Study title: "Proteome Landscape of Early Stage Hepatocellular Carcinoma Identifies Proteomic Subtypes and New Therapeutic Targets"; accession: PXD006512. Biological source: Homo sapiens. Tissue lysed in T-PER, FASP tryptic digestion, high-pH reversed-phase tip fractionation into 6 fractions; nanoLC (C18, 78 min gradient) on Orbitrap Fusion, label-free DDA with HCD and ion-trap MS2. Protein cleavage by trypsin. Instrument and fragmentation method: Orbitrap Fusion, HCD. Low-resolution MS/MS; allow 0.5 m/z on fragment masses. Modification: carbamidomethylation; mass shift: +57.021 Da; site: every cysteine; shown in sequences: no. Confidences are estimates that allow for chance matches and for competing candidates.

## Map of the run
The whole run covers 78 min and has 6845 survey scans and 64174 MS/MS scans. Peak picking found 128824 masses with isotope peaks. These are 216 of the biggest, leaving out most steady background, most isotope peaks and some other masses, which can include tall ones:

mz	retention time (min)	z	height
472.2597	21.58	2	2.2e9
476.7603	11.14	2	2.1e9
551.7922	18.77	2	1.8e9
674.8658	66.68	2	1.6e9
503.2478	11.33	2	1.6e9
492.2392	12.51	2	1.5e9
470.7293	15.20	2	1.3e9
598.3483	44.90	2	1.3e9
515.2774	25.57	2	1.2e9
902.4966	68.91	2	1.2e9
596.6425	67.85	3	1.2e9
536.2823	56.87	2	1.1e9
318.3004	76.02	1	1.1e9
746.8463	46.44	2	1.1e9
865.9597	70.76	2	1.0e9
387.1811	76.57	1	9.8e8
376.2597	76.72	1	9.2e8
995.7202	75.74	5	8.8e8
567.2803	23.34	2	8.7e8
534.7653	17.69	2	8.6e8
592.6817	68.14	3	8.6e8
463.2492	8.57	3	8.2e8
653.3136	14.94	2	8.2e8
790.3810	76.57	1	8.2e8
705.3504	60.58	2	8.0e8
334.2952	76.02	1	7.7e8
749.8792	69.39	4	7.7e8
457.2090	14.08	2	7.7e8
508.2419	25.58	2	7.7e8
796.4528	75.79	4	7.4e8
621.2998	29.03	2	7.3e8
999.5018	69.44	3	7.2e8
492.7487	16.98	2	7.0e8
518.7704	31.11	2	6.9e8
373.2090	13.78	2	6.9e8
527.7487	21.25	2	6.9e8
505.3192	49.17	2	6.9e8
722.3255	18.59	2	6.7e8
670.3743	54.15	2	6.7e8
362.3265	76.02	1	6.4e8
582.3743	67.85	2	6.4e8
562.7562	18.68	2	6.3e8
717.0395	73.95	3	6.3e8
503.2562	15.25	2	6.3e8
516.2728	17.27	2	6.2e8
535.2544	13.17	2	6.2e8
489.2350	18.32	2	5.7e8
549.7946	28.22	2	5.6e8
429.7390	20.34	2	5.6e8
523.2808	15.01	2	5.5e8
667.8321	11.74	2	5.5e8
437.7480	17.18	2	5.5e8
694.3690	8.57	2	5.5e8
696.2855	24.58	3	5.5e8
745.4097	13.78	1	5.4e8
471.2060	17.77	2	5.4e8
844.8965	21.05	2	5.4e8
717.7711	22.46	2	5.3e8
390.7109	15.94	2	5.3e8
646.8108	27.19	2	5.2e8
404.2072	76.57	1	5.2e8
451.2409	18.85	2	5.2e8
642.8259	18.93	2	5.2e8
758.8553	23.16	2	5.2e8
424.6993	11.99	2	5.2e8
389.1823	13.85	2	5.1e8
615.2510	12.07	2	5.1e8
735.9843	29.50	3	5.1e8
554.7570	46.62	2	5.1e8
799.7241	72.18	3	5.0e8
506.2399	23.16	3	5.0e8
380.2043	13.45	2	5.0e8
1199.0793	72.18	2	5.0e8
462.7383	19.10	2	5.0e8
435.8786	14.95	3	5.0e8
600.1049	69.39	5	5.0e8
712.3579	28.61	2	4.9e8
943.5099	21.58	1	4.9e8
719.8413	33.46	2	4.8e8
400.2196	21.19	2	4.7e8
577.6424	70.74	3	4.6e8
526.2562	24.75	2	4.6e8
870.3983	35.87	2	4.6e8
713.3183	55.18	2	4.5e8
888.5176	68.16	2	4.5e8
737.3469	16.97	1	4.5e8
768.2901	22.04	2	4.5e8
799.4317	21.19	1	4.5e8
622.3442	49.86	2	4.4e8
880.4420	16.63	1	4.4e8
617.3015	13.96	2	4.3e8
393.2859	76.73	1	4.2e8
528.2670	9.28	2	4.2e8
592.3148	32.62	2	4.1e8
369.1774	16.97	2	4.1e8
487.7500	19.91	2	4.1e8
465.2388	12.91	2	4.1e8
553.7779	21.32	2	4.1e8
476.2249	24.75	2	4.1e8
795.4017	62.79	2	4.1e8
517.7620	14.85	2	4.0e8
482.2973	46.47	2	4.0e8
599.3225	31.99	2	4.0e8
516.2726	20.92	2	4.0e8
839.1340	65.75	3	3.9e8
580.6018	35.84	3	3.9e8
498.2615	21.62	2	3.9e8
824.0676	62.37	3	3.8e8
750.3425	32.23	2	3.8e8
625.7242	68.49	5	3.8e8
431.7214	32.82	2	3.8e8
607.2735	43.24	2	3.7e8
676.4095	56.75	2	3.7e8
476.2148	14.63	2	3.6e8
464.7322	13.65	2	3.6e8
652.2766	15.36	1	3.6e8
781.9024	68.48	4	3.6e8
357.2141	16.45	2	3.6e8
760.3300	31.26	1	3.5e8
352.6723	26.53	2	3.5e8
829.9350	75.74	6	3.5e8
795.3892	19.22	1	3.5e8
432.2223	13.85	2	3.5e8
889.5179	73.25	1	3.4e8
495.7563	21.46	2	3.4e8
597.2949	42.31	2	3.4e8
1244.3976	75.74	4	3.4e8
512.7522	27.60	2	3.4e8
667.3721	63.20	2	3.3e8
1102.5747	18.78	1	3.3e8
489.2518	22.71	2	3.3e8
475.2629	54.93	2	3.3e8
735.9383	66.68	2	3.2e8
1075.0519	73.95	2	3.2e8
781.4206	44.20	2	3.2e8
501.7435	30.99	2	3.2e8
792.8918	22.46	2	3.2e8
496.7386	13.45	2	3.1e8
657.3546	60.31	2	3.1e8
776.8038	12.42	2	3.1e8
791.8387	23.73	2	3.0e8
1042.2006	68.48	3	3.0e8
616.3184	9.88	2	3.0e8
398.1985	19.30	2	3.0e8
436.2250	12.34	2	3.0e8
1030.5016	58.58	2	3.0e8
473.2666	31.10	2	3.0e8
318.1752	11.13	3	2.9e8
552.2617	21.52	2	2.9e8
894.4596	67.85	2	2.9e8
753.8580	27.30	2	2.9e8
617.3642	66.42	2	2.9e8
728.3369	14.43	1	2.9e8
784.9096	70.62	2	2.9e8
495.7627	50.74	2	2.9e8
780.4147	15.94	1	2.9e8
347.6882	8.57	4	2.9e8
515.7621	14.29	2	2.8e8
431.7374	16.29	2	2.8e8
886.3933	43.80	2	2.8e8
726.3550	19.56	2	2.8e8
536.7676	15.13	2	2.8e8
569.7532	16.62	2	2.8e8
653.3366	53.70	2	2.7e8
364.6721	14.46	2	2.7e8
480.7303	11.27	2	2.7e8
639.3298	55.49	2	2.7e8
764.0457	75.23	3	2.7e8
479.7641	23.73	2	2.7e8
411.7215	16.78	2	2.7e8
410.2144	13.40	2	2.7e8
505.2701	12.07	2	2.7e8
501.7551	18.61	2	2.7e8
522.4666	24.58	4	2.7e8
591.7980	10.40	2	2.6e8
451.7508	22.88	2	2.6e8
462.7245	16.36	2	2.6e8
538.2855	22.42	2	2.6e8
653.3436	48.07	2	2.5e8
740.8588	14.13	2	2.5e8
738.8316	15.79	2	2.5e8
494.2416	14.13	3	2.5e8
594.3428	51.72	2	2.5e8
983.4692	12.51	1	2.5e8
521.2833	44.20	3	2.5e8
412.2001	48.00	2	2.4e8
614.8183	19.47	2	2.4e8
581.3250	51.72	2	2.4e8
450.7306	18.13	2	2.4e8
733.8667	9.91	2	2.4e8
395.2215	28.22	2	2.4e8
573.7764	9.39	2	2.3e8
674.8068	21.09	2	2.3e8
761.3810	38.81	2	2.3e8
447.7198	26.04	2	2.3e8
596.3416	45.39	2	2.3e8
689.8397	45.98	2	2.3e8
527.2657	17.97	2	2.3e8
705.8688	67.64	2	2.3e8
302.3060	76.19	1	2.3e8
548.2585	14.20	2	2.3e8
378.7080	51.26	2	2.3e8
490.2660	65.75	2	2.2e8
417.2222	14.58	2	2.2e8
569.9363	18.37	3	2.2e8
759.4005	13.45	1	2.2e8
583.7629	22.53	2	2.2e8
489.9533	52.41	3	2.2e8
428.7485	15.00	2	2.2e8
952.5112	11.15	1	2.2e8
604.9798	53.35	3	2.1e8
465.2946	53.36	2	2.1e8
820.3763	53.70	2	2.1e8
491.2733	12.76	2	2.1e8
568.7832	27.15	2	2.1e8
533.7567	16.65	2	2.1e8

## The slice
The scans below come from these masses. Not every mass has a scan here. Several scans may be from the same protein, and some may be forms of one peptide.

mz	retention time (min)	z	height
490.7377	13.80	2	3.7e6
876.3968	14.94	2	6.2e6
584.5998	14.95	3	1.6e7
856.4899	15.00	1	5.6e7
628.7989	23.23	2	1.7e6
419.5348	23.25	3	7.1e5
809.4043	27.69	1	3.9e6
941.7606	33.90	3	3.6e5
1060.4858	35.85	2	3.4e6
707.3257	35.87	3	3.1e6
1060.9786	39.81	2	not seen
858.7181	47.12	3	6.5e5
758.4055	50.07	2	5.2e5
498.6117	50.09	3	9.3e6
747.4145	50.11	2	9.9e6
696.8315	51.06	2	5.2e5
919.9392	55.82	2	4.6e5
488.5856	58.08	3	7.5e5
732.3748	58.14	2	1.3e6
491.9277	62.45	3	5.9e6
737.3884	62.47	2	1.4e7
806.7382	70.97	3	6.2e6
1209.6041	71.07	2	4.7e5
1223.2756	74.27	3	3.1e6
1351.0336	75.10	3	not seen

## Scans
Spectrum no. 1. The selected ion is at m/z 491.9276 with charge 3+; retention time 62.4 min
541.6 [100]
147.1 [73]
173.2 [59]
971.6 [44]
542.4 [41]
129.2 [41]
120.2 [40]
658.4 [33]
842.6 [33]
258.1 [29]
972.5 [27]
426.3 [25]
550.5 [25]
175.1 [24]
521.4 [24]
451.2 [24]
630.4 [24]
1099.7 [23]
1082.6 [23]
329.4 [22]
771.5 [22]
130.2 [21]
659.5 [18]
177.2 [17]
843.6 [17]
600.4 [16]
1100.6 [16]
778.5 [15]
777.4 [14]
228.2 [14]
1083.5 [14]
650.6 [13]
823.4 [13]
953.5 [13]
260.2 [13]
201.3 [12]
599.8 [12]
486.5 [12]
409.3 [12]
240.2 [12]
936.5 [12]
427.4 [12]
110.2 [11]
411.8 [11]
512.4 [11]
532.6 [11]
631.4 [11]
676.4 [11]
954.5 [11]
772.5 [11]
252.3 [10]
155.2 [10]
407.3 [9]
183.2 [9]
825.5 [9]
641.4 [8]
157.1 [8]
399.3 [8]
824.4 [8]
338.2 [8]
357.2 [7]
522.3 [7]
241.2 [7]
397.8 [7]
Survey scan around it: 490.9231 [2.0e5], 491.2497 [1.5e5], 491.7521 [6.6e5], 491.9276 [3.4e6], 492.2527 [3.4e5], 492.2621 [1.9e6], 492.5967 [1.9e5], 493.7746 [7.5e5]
Fragment ions: 260.2 y2 | 407.3 y3 | 521.4 y4 | 658.4 y5 | 771.5 y6 | 842.6 y7 | 971.6 y8 | 486.5 y8++ | 1099.7 y9 | 550.5 y9++ | 650.6 y11++ | 175.1 b2 | 953.5 b9 | 129.2 y1-H2O | 825.5 y7-NH3 | 1082.6 y9-NH3 | 157.1 b2-H2O | 357.2 b4-H2O | 147.1 y1 or a2 | 258.1 b3-H2O or y6+++ | 641.4 y5-NH3 or y11-H2O++ | 110.2 imm(H) | 120.2 imm(F) | 522.3 y4 M+1 | 659.5 y5 M+1 | 772.5 y6 M+1 | 843.6 y7 M+1 | 972.5 y8 M+1 | 1083.5 y9-NH3 M+1 | 1100.6 y9 M+1
Likeliest peptide: SSTVQEALHNFLK
How sure: secure, 99%

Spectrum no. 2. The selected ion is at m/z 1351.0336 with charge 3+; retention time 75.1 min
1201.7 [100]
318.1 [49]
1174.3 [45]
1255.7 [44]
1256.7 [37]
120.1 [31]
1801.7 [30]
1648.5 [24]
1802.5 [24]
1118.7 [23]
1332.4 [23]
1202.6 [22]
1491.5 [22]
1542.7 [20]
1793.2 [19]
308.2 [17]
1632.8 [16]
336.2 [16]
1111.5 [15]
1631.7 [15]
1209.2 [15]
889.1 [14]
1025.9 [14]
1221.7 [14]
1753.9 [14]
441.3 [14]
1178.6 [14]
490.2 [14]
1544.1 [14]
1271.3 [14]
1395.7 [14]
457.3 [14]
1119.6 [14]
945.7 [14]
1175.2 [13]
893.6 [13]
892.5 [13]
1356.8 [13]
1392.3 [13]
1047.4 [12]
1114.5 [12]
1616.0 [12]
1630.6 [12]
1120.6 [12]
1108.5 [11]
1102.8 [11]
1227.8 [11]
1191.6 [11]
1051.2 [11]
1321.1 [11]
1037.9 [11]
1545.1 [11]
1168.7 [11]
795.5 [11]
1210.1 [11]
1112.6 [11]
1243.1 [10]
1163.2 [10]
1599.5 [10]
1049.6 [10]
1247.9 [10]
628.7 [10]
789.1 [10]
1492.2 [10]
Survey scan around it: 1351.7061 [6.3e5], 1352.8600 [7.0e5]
Fragment ions: 457.3 y4 | 892.5 y8 | 1221.7 y11 | 1174.3 y21++ | 1801.7 y33++ | 1201.7 y33+++ | 336.2 b3 | 318.1 b3-H2O | 308.2 a3 | 1599.5 y29++ or b30-H2O++ | 120.1 imm(F)
Likeliest peptide: STFLPPLPTSVQNLAHPPEVVLTDFQTLDGSQYNPVK as its M+1 isotope
How sure: uncertain, 45%
Could also be: STFLPPLPTSVQNLAHPPEVVLTDFQ(+0.98)TLDGSQYNPVK (outside chance, 20%); STFLPPLPTSVQN(+0.98)LAHPPEVVLTDFQTLDGSQYNPVK (outside chance, 5%)

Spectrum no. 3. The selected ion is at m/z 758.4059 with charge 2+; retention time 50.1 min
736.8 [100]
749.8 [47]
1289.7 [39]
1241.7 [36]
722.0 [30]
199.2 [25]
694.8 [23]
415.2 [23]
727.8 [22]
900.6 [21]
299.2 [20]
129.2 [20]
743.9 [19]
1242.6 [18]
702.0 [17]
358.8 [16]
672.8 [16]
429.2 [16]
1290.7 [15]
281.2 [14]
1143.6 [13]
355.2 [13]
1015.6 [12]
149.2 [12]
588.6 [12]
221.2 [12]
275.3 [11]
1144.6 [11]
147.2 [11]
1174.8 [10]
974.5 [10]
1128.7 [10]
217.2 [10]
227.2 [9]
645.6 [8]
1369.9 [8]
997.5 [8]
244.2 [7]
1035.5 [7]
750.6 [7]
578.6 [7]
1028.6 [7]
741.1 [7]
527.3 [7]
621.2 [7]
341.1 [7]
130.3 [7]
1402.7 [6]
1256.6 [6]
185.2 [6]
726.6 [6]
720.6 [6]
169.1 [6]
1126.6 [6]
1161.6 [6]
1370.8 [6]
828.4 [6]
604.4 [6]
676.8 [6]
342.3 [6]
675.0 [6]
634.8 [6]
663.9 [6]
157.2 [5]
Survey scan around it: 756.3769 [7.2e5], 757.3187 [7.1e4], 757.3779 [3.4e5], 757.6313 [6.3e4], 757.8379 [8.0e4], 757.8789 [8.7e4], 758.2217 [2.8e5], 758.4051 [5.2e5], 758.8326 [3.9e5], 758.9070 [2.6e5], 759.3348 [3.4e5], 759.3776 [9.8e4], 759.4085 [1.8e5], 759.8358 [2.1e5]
Fragment ions: 147.2 y1 | 275.3 y2 | 974.5 y8 | 1174.8 y10 | 1289.7 y11 | 645.6 y11++ | 1402.7 y12 | 702.0 y12++ | 227.2 b2 | 342.3 b3 | 429.2 b4 | 1241.7 b11 | 1369.9 b12 | 129.2 y1-H2O | 199.2 a2 | 749.8 precursor-H2O++ | 1242.6 b11 M+1 | 1290.7 y11 M+1 | 1370.8 b12 M+1
Likeliest peptide: IIDSLFNTVTDKK with a sodium ion in place of a proton (+21.982 Da) (unlocalised)
How sure: probable, 90%

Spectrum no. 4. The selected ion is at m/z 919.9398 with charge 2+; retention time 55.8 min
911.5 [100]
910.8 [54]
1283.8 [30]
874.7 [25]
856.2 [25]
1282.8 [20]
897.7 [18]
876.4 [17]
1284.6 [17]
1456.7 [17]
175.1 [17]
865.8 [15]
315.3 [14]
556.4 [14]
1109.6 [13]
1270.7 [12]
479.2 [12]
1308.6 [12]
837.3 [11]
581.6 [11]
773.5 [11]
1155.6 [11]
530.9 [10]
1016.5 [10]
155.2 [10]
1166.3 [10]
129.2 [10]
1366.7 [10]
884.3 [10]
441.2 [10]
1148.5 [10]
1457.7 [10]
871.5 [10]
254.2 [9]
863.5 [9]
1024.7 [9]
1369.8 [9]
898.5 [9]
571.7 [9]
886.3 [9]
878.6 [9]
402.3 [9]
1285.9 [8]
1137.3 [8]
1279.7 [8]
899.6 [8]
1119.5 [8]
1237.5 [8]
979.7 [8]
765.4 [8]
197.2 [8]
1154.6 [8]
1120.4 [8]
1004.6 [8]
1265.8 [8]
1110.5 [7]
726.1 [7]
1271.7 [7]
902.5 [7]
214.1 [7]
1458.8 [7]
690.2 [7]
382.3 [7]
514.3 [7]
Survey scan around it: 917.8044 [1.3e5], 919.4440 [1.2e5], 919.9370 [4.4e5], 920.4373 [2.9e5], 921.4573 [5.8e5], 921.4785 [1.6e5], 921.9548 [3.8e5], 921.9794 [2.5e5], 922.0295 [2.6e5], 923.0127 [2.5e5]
Fragment ions: no ion series assigned
Likeliest peptide: no reliable match

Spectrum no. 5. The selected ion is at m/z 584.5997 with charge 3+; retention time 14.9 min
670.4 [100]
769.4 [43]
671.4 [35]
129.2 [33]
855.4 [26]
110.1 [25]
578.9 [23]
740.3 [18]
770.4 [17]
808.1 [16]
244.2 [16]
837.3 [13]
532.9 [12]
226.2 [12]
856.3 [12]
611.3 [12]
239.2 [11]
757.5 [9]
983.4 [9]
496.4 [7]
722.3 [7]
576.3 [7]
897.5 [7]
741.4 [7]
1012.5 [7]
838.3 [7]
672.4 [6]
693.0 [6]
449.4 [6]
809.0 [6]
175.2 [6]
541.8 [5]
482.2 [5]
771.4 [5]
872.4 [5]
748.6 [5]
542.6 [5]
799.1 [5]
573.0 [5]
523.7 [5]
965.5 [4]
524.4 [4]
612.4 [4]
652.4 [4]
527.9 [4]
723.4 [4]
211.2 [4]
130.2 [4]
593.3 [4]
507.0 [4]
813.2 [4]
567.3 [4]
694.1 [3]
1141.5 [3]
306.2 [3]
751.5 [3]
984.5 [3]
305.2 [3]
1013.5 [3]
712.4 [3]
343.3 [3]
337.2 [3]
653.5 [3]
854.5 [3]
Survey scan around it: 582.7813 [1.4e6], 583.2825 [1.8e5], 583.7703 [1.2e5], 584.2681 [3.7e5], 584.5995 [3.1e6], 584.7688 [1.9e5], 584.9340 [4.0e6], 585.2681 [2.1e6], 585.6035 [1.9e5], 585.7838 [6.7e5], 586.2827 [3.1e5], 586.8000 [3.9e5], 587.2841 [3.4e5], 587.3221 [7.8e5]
Fragment ions: 175.2 y1 | 496.4 y4 | 670.4 y6 | 769.4 y7 | 897.5 y8 | 449.4 y8++ | 1012.5 y9 | 507.0 y9++ | 1141.5 y10 | 693.0 y12++ | 757.5 y13++ | 808.1 y14++ | 239.2 b2 | 482.2 b4 | 611.3 b5 | 306.2 b5++ | 740.3 b6 | 855.4 b7 | 983.4 b8 | 541.8 b9++ | 305.2 y2-NH3 | 652.4 y6-H2O | 593.3 b5-H2O | 722.3 b6-H2O | 837.3 b7-H2O | 965.5 b8-H2O | 532.9 b9-H2O++ | 211.2 a2 | 712.4 a6 | 578.9 precursor-H2O+++ | 110.1 imm(H) | 612.4 b5 M+1 | 671.4 y6 M+1 | 741.4 b6 M+1 | 770.4 y7 M+1 | 856.3 b7 M+1 | 984.5 b8 M+1 | 1013.5 y9 M+1
Likeliest peptide: HTENEEDKVSSSSFR
How sure: secure, 99%

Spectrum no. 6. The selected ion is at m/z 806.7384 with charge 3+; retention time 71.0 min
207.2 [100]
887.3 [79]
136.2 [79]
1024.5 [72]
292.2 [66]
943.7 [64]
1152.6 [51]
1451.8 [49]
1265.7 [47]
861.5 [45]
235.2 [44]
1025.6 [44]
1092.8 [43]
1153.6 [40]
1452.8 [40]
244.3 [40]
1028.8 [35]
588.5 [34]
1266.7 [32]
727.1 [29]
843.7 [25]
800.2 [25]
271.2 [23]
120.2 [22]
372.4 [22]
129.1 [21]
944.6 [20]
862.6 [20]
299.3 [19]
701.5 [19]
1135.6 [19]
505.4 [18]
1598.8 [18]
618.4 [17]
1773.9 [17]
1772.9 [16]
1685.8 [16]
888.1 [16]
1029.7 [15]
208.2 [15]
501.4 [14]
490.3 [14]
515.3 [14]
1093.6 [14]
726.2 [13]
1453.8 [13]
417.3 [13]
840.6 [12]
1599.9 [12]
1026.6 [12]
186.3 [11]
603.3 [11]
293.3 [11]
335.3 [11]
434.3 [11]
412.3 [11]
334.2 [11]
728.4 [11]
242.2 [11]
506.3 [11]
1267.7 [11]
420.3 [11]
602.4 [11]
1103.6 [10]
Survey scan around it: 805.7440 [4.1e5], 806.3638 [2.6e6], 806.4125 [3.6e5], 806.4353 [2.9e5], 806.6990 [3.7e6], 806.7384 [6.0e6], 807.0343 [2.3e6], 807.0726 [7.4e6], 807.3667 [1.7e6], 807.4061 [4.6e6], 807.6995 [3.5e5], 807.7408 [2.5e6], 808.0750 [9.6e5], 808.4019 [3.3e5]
Fragment ions: 244.3 y2 | 372.4 y3 | 501.4 y4 | 588.5 y5 | 701.5 y6 | 861.5 y7 | 1152.6 y9 | 1265.7 y10 | 1451.8 y12 | 726.2 y12++ | 1598.8 y13 | 800.2 y13++ | 1685.8 y14 | 843.7 y14++ | 1772.9 y15 | 887.3 y15++ | 943.7 y16++ | 1028.8 y18++ | 1092.8 y20++ | 235.2 b2 | 292.2 b3 | 420.3 b5 | 129.1 y1-H2O | 515.3 b6-H2O | 207.2 a2 | 618.4 a7 | 1024.5 y8 or b11 | 1135.6 y9-NH3 or b12-H2O | 120.2 imm(F) | 136.2 imm(Y) | 862.6 y7 M+1 | 1452.8 y12 M+1 | 1599.9 y13 M+1 | 1773.9 y15 M+1
Likeliest peptide: AYGAGLLSSFGELQYCLSEKPK
How sure: secure, 99%

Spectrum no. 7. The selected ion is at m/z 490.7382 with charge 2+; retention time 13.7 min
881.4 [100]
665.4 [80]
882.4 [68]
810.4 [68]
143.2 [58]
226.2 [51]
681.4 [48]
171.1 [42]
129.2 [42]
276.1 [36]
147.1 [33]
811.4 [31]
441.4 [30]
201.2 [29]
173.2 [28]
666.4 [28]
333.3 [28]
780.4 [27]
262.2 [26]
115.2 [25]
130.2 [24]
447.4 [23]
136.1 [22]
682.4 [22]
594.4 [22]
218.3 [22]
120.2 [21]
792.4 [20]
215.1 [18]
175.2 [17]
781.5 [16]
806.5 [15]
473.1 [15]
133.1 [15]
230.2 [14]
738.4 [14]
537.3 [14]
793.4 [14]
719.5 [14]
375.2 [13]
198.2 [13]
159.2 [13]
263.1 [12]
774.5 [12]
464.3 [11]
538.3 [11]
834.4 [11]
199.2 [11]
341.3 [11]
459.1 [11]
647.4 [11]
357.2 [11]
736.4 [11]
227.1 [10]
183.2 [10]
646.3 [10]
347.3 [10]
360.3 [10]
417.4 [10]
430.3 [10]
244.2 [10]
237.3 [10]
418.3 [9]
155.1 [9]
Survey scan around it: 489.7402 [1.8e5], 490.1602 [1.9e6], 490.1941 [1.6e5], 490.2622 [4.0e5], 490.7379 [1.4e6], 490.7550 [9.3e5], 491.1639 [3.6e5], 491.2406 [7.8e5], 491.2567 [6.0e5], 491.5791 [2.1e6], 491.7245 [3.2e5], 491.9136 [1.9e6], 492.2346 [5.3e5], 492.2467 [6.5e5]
Fragment ions: 147.1 y1 | 218.3 y2 | 333.3 y3 | 447.4 y4 | 594.4 y5 | 681.4 y6 | 341.3 y6++ | 810.4 y7 | 881.4 y8 | 441.4 y8++ | 171.1 b2 | 834.4 b8 | 129.2 y1-H2O | 201.2 y2-NH3 | 792.4 y7-H2O | 143.2 a2 | 120.2 imm(F) | 682.4 y6 M+1 | 811.4 y7 M+1 | 882.4 y8 M+1
Likeliest peptide: VAESFNDAK
How sure: secure, 99%

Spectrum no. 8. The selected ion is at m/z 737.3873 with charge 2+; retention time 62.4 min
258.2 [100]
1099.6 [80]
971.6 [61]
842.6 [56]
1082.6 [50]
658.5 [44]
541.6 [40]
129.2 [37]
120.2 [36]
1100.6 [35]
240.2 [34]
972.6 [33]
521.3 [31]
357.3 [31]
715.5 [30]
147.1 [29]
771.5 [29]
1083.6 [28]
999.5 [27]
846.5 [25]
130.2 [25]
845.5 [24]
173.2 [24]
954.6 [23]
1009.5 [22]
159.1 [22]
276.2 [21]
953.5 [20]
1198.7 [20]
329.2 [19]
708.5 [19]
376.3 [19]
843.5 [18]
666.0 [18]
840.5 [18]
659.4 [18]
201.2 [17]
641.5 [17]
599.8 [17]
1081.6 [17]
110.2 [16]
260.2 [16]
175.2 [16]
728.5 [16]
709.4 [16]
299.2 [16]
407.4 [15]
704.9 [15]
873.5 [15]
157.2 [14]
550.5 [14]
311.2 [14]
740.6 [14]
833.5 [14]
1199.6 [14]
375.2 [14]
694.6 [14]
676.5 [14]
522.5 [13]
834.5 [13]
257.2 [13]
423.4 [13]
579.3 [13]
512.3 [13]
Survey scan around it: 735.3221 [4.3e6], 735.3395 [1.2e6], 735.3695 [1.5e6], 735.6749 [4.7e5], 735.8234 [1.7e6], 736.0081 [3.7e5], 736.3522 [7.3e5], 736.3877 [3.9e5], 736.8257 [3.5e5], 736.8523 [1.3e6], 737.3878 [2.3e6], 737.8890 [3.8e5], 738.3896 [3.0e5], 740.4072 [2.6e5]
Same neutral mass as scan 1, at another charge and at about the same time. Shared peaks include scan 1's y3, y4, y5, y6, y7, y8, y9 and y9++.
Fragment ions: 260.2 y2 | 407.4 y3 | 521.3 y4 | 658.5 y5 | 771.5 y6 | 842.6 y7 | 971.6 y8 | 1099.6 y9 | 550.5 y9++ | 1198.7 y10 | 175.2 b2 | 276.2 b3 | 375.2 b4 | 953.5 b9 | 129.2 y1-H2O | 954.6 y8-NH3 | 1082.6 y9-NH3 | 157.2 b2-H2O | 258.2 b3-H2O | 357.3 b4-H2O | 147.1 a2 or y1 | 641.5 y5-NH3 or y11-H2O++ | 728.5 precursor-H2O++ | 110.2 imm(H) | 120.2 imm(F) | 522.5 y4 M+1 | 659.4 y5 M+1 | 843.5 y7 M+1 | 972.6 y8 M+1 | 1083.6 y9-NH3 M+1 | 1100.6 y9 M+1 | 1199.6 y10 M+1
Likeliest peptide: SSTVQEALHNFLK
How sure: secure, 99%

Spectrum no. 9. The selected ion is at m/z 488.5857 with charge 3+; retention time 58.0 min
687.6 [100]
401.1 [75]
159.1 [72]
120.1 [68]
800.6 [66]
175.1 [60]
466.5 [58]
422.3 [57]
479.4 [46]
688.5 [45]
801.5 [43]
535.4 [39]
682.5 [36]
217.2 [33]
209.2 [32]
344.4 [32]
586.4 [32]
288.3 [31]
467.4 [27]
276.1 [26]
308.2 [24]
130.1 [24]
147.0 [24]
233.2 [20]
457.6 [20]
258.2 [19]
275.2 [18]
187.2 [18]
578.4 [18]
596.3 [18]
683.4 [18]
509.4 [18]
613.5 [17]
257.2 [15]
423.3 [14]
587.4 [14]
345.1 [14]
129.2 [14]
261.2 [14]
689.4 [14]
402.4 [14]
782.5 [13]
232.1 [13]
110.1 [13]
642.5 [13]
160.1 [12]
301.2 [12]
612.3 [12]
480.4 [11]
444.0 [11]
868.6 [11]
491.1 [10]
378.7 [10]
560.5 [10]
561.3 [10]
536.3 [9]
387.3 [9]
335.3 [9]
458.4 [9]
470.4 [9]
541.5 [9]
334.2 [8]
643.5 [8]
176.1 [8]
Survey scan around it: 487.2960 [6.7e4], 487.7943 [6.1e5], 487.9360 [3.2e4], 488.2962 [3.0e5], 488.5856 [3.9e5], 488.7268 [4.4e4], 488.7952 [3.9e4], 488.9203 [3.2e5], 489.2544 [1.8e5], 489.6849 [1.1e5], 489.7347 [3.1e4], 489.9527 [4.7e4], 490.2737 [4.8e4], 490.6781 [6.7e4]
Fragment ions: 275.2 y2 | 535.4 y4 | 682.5 y5 | 868.6 y6 | 209.2 b2 | 308.2 b3 | 509.4 b5 | 596.3 b6 | 782.5 b7 | 130.1 y1-NH3 | 257.2 y2-H2O | 258.2 y2-NH3 | 586.4 b10-H2O++ | 422.3 y3 or b4 | 110.1 imm(H) | 120.1 imm(F) | 159.1 imm(W) | 536.3 y4 M+1 | 683.4 y5 M+1
Likeliest peptide: AHVNSSWFIFQK
How sure: secure, 99%

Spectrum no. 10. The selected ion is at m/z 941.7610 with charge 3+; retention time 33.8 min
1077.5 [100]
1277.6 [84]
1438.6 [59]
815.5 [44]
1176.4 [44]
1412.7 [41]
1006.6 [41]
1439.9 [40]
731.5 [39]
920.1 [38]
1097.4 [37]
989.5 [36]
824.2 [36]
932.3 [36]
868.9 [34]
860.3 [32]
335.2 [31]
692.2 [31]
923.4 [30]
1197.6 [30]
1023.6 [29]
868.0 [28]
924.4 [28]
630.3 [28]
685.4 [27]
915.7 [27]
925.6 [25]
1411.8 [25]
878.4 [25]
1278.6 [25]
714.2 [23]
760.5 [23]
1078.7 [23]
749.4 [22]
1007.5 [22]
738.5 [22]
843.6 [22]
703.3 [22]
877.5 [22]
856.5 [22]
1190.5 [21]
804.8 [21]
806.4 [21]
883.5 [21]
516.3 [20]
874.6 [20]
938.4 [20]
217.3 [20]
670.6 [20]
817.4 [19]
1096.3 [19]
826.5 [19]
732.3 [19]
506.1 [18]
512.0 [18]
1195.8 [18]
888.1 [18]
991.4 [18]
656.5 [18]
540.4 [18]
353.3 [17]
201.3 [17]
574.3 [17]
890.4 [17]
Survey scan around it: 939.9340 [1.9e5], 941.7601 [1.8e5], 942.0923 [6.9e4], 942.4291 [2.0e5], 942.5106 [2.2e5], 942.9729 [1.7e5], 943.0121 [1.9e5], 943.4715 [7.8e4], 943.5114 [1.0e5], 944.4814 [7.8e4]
Fragment ions: 335.2 y3 | 692.2 y6 | 749.4 y7 | 877.5 y8 | 1006.6 y9 | 1077.5 y10 | 1176.4 y11 | 703.3 b7 | 932.3 b9 | 1190.5 b11 | 738.5 b14++ | 824.2 b16++ | 685.4 b7-H2O | 815.5 b16-H2O++ | 817.4 b8 or y16++ | 1277.6 y12 or b12 | 1007.5 y9 M+1 | 1078.7 y10 M+1
Likeliest peptide: TTDEGAKNN(+0.98)EESPTATVAEQGEDITSK
How sure: favoured, 65%
Could also be: TTDEGAKN(+0.98)NEESPTATVAEQGEDITSK (outside chance, 30%)
These differ only in where the modification sits.

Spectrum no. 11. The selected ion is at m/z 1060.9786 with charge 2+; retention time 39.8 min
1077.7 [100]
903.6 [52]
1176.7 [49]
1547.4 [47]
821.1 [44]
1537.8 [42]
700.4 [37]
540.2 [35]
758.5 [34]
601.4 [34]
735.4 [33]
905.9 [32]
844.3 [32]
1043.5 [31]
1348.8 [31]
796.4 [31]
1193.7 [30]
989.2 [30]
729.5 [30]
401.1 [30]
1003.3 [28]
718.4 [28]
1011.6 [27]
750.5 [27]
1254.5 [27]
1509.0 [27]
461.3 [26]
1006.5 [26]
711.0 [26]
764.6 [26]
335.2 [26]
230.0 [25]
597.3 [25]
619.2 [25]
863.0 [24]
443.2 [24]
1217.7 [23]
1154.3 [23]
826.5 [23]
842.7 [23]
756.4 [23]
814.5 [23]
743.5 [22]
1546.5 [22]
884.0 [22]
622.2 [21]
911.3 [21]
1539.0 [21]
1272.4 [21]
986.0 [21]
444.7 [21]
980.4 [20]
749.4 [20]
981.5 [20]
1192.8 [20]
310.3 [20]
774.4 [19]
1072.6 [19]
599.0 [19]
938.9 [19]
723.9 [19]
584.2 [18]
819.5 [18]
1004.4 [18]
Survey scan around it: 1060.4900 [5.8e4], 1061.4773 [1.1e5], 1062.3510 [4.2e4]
Fragment ions: 335.2 y3 | 749.4 y7 | 1006.5 y9 | 1077.7 y10 | 1176.7 y11 | 1348.8 y13 | 230.0 b2 | 844.3 b8 | 756.4 b7-NH3 | 826.5 b8-H2O
Likeliest peptide: N(+0.98)NEESPTATVAEQGEDITSK
How sure: uncertain, 55%
Could also be: NN(+0.98)EESPTATVAEQGEDITSK (uncertain, 40%)
These differ only in where the modification sits.

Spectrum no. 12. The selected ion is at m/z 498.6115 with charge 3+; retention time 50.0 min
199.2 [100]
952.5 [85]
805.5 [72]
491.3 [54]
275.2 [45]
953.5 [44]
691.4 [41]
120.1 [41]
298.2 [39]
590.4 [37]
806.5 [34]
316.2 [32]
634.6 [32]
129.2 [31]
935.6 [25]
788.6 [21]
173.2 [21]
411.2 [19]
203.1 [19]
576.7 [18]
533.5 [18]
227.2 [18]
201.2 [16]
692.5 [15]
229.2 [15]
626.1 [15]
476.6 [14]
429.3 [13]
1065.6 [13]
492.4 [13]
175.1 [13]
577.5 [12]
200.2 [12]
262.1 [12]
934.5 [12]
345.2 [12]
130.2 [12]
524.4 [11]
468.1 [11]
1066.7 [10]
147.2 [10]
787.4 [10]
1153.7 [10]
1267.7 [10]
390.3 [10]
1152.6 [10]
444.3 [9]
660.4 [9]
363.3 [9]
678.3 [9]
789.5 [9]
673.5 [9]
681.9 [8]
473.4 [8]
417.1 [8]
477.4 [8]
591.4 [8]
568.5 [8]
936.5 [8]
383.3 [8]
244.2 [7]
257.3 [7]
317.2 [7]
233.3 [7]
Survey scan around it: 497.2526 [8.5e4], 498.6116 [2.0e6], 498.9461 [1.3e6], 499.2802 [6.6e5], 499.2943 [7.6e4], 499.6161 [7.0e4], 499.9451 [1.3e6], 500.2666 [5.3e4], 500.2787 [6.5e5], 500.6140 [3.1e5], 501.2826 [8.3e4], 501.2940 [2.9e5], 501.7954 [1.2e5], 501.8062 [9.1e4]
Compared with scan 3, this peptide measures about 21.98 Da lighter. Recurring here: scan 3's b2, b4, y1 and y2. Moved by the same mass, divided by the ion's charge: scan 3's y8 to 952.5, y10 to 1152.6, y11 to 1267.7, y11++ to 634.6.
Fragment ions: 147.2 y1 | 275.2 y2 | 390.3 y3 | 491.3 y4 | 590.4 y5 | 691.4 y6 | 805.5 y7 | 952.5 y8 | 476.6 y8++ | 1065.6 y9 | 533.5 y9++ | 1152.6 y10 | 1267.7 y11 | 634.6 y11++ | 227.2 b2 | 429.3 b4 | 345.2 b6++ | 129.2 y1-H2O | 257.3 y2-H2O | 473.4 y4-H2O | 787.4 y7-H2O | 934.5 y8-H2O | 935.6 y8-NH3 | 681.9 y12-H2O++ | 411.2 b4-H2O | 199.2 a2 | 524.4 b5-H2O or y9-H2O++ | 120.1 imm(F) | 492.4 y4 M+1 | 591.4 y5 M+1 | 692.5 y6 M+1 | 806.5 y7 M+1 | 936.5 y8-NH3 M+1 | 953.5 y8 M+1 | 1066.7 y9 M+1
Likeliest peptide: IIDSLFNTVTDKK
How sure: secure, 99%

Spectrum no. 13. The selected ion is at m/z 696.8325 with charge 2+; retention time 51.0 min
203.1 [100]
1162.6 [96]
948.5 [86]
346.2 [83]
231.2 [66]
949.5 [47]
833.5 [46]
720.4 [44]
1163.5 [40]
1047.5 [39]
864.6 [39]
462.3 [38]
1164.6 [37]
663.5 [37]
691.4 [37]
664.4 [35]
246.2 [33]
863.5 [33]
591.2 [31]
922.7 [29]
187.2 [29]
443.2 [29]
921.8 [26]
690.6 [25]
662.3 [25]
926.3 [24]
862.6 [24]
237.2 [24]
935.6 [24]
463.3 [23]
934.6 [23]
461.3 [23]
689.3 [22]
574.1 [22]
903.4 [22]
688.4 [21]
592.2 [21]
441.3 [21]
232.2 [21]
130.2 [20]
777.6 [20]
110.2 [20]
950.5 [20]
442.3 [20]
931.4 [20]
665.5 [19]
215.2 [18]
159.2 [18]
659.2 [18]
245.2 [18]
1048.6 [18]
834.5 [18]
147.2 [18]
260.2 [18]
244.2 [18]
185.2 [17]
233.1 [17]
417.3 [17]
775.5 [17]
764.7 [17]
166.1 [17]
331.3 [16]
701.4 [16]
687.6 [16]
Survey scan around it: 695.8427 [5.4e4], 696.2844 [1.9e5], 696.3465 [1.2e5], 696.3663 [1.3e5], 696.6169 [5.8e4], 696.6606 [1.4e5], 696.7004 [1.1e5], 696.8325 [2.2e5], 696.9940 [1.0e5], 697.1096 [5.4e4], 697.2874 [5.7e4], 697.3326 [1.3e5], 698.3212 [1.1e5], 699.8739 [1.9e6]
Fragment ions: 147.2 y1 | 260.2 y2 | 331.3 y3 | 462.3 y4 | 591.2 y5 | 720.4 y6 | 833.5 y7 | 948.5 y8 | 1047.5 y9 | 1162.6 y10 | 231.2 b2 | 346.2 b3 | 931.4 b8 | 130.2 y1-NH3 | 203.1 a2 | 903.4 a8 | 417.3 y7++ or a4 | 834.5 y7 M+1 | 949.5 y8 M+1 | 1048.6 y9 M+1 | 1163.5 y10 M+1
Likeliest peptide: TEDVDIEEMALK
How sure: secure, 99%

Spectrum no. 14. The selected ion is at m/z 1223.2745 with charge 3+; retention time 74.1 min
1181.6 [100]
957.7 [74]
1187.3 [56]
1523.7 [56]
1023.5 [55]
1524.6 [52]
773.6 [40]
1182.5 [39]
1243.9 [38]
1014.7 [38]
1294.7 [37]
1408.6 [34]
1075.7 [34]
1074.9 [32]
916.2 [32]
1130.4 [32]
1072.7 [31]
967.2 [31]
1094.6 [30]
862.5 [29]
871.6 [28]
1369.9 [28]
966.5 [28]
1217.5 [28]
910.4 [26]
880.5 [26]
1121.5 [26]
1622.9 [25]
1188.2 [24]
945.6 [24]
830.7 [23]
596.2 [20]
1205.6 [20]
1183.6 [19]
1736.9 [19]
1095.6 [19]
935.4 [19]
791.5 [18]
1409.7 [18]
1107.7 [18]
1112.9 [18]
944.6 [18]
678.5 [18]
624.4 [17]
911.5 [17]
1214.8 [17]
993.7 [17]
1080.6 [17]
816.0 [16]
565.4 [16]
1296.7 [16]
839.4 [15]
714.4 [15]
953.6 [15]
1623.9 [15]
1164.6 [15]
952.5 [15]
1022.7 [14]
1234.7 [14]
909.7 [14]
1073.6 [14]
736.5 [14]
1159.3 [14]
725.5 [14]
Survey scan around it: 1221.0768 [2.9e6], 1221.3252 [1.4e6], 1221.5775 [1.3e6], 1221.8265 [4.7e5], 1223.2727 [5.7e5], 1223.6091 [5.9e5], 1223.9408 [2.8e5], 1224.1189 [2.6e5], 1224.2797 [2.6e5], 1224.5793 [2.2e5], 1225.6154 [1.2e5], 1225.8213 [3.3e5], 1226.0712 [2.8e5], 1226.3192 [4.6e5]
Fragment ions: 565.4 y4 | 791.5 y6 | 862.5 y7 | 993.7 y8 | 1094.6 y9 | 1408.6 y12 | 1523.7 y13 | 624.4 b5 | 839.4 b7 | 910.4 b8 | 1023.5 b9 | 1080.6 b10 | 773.6 b15++ | 880.5 b17++ | 916.2 b18++ | 966.5 b19++ | 1072.7 b21++ | 1130.4 b22++ | 945.6 y17-H2O++ | 871.6 b17-H2O++ | 1181.6 y10 or b11 | 1187.3 y22++ or b23++ | 1234.7 b24-H2O++ or y23-H2O++ | 1243.9 y23++ or b24++ | 1294.7 y11 or b12 | 1622.9 y14 or b31-H2O++ | 911.5 b8 M+1 | 1095.6 y9 M+1 | 1409.7 y12 M+1 | 1524.6 y13 M+1
Likeliest peptide: VEEEHTNAIGTLHGGLTATLVDNISTMALLCTER as its M+1 isotope
How sure: favoured, 75%
Could also be: VEEEHTNAIGTLHGGLTATLVDN(+0.98)ISTMALLCTER (outside chance, 10%)
The extra dalton could be deamidation or an isotope peak.

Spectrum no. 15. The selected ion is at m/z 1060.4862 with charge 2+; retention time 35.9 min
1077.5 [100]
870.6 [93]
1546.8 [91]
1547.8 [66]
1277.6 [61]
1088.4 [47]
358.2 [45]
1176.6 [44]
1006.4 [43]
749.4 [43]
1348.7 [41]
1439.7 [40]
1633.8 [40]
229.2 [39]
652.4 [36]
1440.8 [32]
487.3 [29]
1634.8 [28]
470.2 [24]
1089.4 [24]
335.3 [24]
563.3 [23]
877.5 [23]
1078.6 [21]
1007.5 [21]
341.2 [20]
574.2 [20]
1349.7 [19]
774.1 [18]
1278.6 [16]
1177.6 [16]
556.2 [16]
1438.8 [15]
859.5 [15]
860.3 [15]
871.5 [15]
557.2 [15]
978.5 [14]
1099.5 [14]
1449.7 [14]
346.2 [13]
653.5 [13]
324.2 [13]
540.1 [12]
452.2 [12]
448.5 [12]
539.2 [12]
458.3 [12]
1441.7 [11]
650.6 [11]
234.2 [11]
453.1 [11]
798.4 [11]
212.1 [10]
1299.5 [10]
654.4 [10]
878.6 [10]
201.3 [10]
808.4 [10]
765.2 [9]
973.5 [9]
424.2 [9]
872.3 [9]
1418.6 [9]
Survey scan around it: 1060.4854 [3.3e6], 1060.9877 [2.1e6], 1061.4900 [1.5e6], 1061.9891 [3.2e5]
Fragment ions: 234.2 y2 | 335.3 y3 | 563.3 y5 | 749.4 y7 | 877.5 y8 | 1006.4 y9 | 1077.5 y10 | 539.2 y10++ | 1176.6 y11 | 1277.6 y12 | 1348.7 y13 | 1449.7 y14 | 1546.8 y15 | 774.1 y15++ | 1633.8 y16 | 229.2 b2 | 358.2 b3 | 487.3 b4 | 574.2 b5 | 859.5 y8-H2O | 212.1 b2-NH3 | 341.2 b3-NH3 | 470.2 b4-NH3 | 556.2 b5-H2O | 878.6 y8 M+1 | 1007.5 y9 M+1 | 1078.6 y10 M+1 | 1177.6 y11 M+1 | 1278.6 y12 M+1 | 1349.7 y13 M+1 | 1547.8 y15 M+1 | 1634.8 y16 M+1
Likeliest peptide: NNEESPTATVAEQGEDITSK
How sure: secure, 99%

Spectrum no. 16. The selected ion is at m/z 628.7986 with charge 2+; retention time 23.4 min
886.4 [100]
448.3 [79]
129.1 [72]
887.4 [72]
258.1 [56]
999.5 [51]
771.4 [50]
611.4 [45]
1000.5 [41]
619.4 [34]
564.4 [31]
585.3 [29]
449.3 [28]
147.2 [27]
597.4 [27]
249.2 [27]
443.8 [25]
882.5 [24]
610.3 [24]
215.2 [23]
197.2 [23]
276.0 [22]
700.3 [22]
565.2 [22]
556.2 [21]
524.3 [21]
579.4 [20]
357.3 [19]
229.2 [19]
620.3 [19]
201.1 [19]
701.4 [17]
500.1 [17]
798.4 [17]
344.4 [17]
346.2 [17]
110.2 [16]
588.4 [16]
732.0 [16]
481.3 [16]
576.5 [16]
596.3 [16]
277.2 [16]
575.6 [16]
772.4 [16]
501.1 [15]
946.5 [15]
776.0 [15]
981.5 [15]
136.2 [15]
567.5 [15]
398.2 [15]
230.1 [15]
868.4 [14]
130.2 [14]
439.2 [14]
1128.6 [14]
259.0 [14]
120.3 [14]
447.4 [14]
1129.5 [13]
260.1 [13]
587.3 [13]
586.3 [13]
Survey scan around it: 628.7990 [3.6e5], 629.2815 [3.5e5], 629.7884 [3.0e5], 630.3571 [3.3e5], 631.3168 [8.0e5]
Fragment ions: 147.2 y1 | 448.3 y4 | 585.3 y5 | 700.3 y6 | 771.4 y7 | 886.4 y8 | 443.8 y8++ | 999.5 y9 | 1128.6 y10 | 258.1 b3 | 868.4 y8-H2O | 981.5 y9-H2O | 129.1 b2 or y1-H2O | 619.4 precursor-H2O++ | 110.2 imm(H) | 449.3 y4 M+1 | 586.3 y5 M+1 | 772.4 y7 M+1 | 887.4 y8 M+1 | 1000.5 y9 M+1
Likeliest peptide: GAELDADHPGFK
How sure: secure, 99%

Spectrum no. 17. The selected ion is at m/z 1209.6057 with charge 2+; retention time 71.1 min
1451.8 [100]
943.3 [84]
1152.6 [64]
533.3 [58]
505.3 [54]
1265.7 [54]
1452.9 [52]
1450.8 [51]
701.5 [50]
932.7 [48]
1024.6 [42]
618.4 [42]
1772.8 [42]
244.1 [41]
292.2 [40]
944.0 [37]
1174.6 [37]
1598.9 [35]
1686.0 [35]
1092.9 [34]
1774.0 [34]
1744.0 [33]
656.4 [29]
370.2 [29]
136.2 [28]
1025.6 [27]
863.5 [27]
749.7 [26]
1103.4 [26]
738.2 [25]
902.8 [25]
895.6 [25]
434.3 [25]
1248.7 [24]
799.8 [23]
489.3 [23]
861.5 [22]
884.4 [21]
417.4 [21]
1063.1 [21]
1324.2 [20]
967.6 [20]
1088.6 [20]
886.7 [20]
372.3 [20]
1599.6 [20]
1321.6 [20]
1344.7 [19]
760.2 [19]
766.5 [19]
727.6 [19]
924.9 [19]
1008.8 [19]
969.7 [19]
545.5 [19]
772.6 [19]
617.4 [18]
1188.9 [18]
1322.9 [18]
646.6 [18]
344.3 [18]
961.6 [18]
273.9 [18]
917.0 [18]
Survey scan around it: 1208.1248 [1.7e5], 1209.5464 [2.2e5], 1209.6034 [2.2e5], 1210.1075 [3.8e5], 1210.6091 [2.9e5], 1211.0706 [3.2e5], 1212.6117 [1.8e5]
Same neutral mass as scan 6, in a different charge state and at about the same time. The peaks in common include scan 6's y7, y9, y10, y12, y13, y14, y15 and y20++.
Fragment ions: 244.1 y2 | 372.3 y3 | 701.5 y6 | 861.5 y7 | 1152.6 y9 | 1265.7 y10 | 1451.8 y12 | 1598.9 y13 | 1686.0 y14 | 1772.8 y15 | 1092.9 y20++ | 292.2 b3 | 533.3 b6 | 646.6 b7 | 967.6 b10 | 505.3 a6 | 618.4 a7 | 1024.6 y8 or b11 | 1248.7 b13-H2O or y10-NH3 | 136.2 imm(Y) | 1452.9 y12 M+1 | 1774.0 y15 M+1
Likeliest peptide: AYGAGLLSSFGELQYCLSEKPK
How sure: secure, 99%

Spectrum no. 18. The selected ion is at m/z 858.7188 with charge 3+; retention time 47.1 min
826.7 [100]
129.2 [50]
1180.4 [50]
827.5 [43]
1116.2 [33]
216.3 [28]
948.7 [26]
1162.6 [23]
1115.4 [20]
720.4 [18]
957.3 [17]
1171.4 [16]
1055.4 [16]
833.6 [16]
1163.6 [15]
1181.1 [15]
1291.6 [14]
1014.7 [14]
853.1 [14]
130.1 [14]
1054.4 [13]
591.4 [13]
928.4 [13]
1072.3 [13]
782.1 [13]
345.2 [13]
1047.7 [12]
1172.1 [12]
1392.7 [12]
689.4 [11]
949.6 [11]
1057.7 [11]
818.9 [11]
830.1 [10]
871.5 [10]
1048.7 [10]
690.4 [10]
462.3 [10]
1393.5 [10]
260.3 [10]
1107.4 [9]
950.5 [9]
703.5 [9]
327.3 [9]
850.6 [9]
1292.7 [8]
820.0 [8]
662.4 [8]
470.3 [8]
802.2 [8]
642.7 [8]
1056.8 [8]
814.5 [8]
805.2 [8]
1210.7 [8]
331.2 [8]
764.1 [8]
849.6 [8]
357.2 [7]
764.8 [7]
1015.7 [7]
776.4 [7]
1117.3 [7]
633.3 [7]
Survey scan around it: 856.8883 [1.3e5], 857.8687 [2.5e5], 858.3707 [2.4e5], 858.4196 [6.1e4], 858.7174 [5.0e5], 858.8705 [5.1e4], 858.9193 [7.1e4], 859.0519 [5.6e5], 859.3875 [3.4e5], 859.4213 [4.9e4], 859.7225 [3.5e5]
Relative to scan 13, the neutral mass is about 1181.48 Da heavier. Shared peaks include that scan's y2, y3, y4, y5, y6, y7, y9 and y10.
Fragment ions: 260.3 y2 | 331.2 y3 | 462.3 y4 | 591.4 y5 | 720.4 y6 | 833.6 y7 | 1047.7 y9 | 1162.6 y10 | 1291.6 y11 | 1392.7 y12 | 957.3 y16++ | 1014.7 y17++ | 1072.3 y18++ | 1115.4 y19++ | 1180.4 y20++ | 830.1 y21+++ | 216.3 b2 | 345.2 b3 | 662.4 b6 | 776.4 b7 | 470.3 b8++ | 1054.4 b9 | 642.7 b11++ | 764.8 b13++ | 871.5 b15++ | 1056.8 b18++ | 129.2 y1-H2O | 703.5 y6-NH3 | 327.3 b3-H2O | 633.3 b11-H2O++ | 948.7 y8 or y16-NH3++ | 853.1 precursor-H2O+++ | 1048.7 y9 M+1 | 1163.6 y10 M+1 | 1292.7 y11 M+1 | 1393.5 y12 M+1
Likeliest peptide: SKESDDNYDKTEDVDIEEMALK
How sure: secure, 99%

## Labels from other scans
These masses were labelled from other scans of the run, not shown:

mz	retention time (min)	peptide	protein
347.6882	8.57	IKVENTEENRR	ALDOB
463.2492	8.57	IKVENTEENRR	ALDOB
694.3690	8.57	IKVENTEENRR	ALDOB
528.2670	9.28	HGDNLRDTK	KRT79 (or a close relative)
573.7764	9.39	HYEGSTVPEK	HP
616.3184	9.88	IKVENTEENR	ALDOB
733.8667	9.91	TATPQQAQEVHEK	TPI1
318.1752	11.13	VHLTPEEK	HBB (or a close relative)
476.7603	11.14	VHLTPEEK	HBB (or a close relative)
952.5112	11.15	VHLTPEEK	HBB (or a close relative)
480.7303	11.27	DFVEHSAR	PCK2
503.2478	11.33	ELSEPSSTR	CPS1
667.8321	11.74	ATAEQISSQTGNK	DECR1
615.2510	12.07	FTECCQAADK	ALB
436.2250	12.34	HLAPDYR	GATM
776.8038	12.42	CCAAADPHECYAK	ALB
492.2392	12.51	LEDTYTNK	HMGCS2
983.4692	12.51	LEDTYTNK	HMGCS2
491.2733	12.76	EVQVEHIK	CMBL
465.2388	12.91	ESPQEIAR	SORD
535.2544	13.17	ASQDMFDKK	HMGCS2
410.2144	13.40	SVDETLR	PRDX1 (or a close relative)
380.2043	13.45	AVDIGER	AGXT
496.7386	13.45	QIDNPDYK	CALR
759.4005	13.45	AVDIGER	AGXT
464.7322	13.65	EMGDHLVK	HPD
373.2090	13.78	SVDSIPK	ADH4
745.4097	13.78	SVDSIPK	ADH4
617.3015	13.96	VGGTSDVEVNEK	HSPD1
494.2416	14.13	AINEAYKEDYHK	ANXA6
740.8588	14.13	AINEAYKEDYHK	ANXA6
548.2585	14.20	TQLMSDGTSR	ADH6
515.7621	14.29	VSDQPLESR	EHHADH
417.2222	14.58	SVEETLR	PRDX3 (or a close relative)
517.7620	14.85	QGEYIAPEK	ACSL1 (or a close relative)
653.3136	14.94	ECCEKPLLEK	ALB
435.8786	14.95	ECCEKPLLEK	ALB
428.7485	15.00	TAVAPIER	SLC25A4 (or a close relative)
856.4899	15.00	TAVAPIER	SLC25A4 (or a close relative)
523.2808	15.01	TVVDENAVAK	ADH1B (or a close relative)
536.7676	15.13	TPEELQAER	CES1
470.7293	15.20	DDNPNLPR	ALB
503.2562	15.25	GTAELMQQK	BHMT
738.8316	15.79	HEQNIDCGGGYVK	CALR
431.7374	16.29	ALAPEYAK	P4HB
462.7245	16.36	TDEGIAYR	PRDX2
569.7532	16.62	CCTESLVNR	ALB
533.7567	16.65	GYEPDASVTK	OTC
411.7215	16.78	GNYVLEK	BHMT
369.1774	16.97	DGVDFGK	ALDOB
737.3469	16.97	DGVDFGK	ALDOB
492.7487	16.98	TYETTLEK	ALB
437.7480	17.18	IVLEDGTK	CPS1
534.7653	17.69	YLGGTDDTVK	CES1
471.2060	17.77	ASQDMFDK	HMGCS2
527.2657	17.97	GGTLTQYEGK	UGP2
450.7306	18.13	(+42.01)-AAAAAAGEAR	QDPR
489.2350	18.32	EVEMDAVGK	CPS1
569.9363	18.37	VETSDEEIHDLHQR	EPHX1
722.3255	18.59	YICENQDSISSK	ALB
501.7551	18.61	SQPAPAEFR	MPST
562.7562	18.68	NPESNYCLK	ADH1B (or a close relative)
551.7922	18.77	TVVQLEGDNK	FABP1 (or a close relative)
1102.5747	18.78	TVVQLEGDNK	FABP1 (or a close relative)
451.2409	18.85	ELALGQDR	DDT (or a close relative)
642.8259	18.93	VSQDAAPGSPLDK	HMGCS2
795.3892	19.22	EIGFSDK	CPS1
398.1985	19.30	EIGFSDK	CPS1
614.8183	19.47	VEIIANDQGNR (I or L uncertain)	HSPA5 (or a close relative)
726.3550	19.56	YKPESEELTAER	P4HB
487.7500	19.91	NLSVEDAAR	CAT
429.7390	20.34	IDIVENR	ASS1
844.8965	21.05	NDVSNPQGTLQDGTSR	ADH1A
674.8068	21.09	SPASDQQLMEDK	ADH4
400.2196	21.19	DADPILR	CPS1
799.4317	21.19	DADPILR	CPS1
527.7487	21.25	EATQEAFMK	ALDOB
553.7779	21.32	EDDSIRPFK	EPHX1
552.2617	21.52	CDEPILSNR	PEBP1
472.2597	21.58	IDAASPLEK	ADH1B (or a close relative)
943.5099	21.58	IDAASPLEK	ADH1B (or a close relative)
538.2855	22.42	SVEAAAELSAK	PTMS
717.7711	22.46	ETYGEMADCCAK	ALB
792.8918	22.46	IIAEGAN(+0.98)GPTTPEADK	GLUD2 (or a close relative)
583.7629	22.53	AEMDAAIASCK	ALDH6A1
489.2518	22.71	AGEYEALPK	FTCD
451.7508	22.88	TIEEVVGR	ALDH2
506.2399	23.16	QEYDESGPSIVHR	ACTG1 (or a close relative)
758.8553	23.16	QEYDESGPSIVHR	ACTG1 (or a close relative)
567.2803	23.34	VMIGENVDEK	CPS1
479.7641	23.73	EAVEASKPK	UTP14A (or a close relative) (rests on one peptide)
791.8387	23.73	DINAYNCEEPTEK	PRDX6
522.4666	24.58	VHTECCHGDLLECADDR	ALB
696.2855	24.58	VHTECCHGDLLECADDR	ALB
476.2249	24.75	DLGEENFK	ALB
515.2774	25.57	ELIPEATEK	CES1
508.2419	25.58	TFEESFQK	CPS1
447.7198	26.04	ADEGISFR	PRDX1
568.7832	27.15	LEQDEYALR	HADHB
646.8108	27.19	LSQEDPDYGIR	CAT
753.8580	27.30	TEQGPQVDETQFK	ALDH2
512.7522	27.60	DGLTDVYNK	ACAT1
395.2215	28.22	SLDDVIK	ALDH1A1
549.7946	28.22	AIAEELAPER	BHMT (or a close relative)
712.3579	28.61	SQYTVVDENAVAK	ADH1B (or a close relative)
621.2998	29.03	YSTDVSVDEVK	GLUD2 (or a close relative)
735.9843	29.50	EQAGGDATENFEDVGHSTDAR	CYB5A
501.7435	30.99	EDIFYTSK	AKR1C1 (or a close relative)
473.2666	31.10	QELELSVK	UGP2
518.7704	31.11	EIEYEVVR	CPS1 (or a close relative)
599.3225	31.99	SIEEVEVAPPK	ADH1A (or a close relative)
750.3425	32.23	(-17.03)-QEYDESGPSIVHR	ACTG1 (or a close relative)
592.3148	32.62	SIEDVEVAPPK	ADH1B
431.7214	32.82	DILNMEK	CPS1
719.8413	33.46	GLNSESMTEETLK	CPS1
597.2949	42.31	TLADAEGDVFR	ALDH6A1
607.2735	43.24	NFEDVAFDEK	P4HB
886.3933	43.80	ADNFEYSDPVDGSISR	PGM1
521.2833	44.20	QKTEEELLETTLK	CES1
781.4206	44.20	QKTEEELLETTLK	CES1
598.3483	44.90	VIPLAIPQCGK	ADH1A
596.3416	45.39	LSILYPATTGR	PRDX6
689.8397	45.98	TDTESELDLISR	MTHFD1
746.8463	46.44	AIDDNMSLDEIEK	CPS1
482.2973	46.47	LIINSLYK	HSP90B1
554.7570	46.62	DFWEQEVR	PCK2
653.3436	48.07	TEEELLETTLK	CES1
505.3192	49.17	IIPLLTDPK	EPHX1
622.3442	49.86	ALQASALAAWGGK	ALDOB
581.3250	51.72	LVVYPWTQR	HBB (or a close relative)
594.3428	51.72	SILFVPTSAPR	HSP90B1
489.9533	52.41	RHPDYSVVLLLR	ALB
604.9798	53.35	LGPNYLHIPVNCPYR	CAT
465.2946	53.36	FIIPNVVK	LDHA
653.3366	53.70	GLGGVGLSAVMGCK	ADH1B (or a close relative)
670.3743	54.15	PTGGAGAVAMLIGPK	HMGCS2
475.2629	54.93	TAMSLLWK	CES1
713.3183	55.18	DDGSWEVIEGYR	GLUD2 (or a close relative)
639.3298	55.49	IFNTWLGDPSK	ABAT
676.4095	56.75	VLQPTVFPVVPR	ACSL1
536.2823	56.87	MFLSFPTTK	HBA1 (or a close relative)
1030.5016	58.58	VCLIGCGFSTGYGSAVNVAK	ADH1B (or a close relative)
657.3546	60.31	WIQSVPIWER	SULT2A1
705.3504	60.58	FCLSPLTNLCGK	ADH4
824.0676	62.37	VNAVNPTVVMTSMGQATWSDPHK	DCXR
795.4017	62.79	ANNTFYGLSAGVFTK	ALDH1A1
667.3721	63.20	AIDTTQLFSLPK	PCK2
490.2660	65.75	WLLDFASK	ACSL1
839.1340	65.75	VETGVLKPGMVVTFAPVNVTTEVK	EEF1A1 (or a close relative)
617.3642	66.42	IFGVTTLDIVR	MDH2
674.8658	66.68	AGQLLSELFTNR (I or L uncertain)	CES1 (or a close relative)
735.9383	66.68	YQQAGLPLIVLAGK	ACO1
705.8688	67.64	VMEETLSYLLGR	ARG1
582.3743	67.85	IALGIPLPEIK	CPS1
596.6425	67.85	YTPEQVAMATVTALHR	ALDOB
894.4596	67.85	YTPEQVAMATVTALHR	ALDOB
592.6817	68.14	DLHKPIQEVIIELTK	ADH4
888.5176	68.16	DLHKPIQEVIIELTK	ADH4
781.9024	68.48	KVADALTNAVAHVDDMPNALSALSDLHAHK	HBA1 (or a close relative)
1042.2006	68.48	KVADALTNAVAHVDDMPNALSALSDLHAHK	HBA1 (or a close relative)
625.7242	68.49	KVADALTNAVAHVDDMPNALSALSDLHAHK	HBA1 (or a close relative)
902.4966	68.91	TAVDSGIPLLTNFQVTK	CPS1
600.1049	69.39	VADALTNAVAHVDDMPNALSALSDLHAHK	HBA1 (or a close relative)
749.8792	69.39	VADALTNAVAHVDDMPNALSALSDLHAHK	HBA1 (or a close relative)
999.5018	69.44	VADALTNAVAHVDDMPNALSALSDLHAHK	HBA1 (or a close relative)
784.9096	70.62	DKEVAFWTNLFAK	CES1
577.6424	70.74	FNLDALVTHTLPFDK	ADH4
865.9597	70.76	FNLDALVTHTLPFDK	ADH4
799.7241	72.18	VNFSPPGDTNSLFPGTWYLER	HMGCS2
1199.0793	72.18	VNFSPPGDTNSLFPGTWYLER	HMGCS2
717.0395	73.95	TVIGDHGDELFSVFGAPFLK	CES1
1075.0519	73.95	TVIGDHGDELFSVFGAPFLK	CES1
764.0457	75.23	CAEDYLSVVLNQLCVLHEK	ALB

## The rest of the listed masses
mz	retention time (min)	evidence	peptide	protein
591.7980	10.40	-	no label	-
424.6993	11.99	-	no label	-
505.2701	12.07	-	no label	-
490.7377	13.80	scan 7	VAESFNDAK	PAH
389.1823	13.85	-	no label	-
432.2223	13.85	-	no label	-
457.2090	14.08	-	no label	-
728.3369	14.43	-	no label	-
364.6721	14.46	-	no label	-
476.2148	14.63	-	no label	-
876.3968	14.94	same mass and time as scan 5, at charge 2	HTENEEDKVSSSSFR	COASY
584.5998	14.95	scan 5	HTENEEDKVSSSSFR	COASY
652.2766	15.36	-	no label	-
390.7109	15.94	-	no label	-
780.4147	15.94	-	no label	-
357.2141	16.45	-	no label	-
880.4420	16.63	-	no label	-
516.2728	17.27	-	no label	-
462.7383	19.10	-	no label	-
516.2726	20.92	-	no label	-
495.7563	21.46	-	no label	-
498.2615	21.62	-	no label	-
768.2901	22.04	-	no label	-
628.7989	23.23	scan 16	GAELDADHPGFK	PAH
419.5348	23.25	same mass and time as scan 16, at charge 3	GAELDADHPGFK	PAH
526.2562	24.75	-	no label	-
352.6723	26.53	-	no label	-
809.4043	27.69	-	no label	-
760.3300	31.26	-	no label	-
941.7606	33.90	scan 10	TTDEGAKNN(+0.98)EESPTATVAEQGEDITSK (site uncertain)	FKBP5
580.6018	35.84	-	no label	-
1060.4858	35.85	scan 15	NNEESPTATVAEQGEDITSK	FKBP5
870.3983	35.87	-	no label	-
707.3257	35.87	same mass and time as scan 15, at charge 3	NNEESPTATVAEQGEDITSK	FKBP5
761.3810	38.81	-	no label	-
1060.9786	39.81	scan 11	N(+0.98)NEESPTATVAEQGEDITSK (site uncertain)	FKBP5
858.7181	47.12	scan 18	SKESDDNYDKTEDVDIEEMALK	SEPSECS
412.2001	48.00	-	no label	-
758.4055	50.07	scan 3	IIDSLFNTVTDKK + a sodium ion in place of a proton (+21.982 Da) (site open)	UGDH
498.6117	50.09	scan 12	IIDSLFNTVTDKK	UGDH
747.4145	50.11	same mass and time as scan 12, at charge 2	IIDSLFNTVTDKK	UGDH
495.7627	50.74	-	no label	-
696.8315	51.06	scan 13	TEDVDIEEMALK	SEPSECS
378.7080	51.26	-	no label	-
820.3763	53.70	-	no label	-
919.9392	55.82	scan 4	no label	-
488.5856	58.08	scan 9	AHVNSSWFIFQK	KMO
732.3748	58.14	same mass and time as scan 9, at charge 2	AHVNSSWFIFQK	KMO
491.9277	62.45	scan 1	SSTVQEALHNFLK	RMDN2
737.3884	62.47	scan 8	SSTVQEALHNFLK	RMDN2
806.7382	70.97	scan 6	AYGAGLLSSFGELQYCLSEKPK	PAH
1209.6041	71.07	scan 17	AYGAGLLSSFGELQYCLSEKPK	PAH
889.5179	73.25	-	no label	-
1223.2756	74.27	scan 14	VEEEHTNAIGTLHGGLTATLVDNISTMALLCTER as its M+1 isotope (uncertain)	ACOT13
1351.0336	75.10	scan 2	STFLPPLPTSVQNLAHPPEVVLTDFQTLDGSQYNPVK as its M+1 isotope (only a guess)	COASY, if the peptide is right
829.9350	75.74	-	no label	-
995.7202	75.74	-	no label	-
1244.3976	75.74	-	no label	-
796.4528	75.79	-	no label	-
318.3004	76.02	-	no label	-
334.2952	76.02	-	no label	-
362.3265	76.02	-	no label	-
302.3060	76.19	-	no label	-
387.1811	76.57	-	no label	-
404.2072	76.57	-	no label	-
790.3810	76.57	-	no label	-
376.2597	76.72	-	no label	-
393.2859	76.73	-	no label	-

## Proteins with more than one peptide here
- Scans 6, 7, 16 and 17: 3 peptides of Phenylalanine-4-hydroxylase (PAH, P00439). These scans cover residues 139-150, 342-363 and 388-396 of its 452 residues.
- Scans 10, 11 and 15: 2 peptides of Peptidyl-prolyl cis-trans isomerase FKBP5 (FKBP5, Q13451). These scans cover residues 2-28 of its 457 residues.
- Scans 13 and 18: 2 peptides of O-phosphoseryl-tRNA(Sec) selenium transferase (SEPSECS, Q9HD40). These scans cover residues 466-487 of its 501 residues.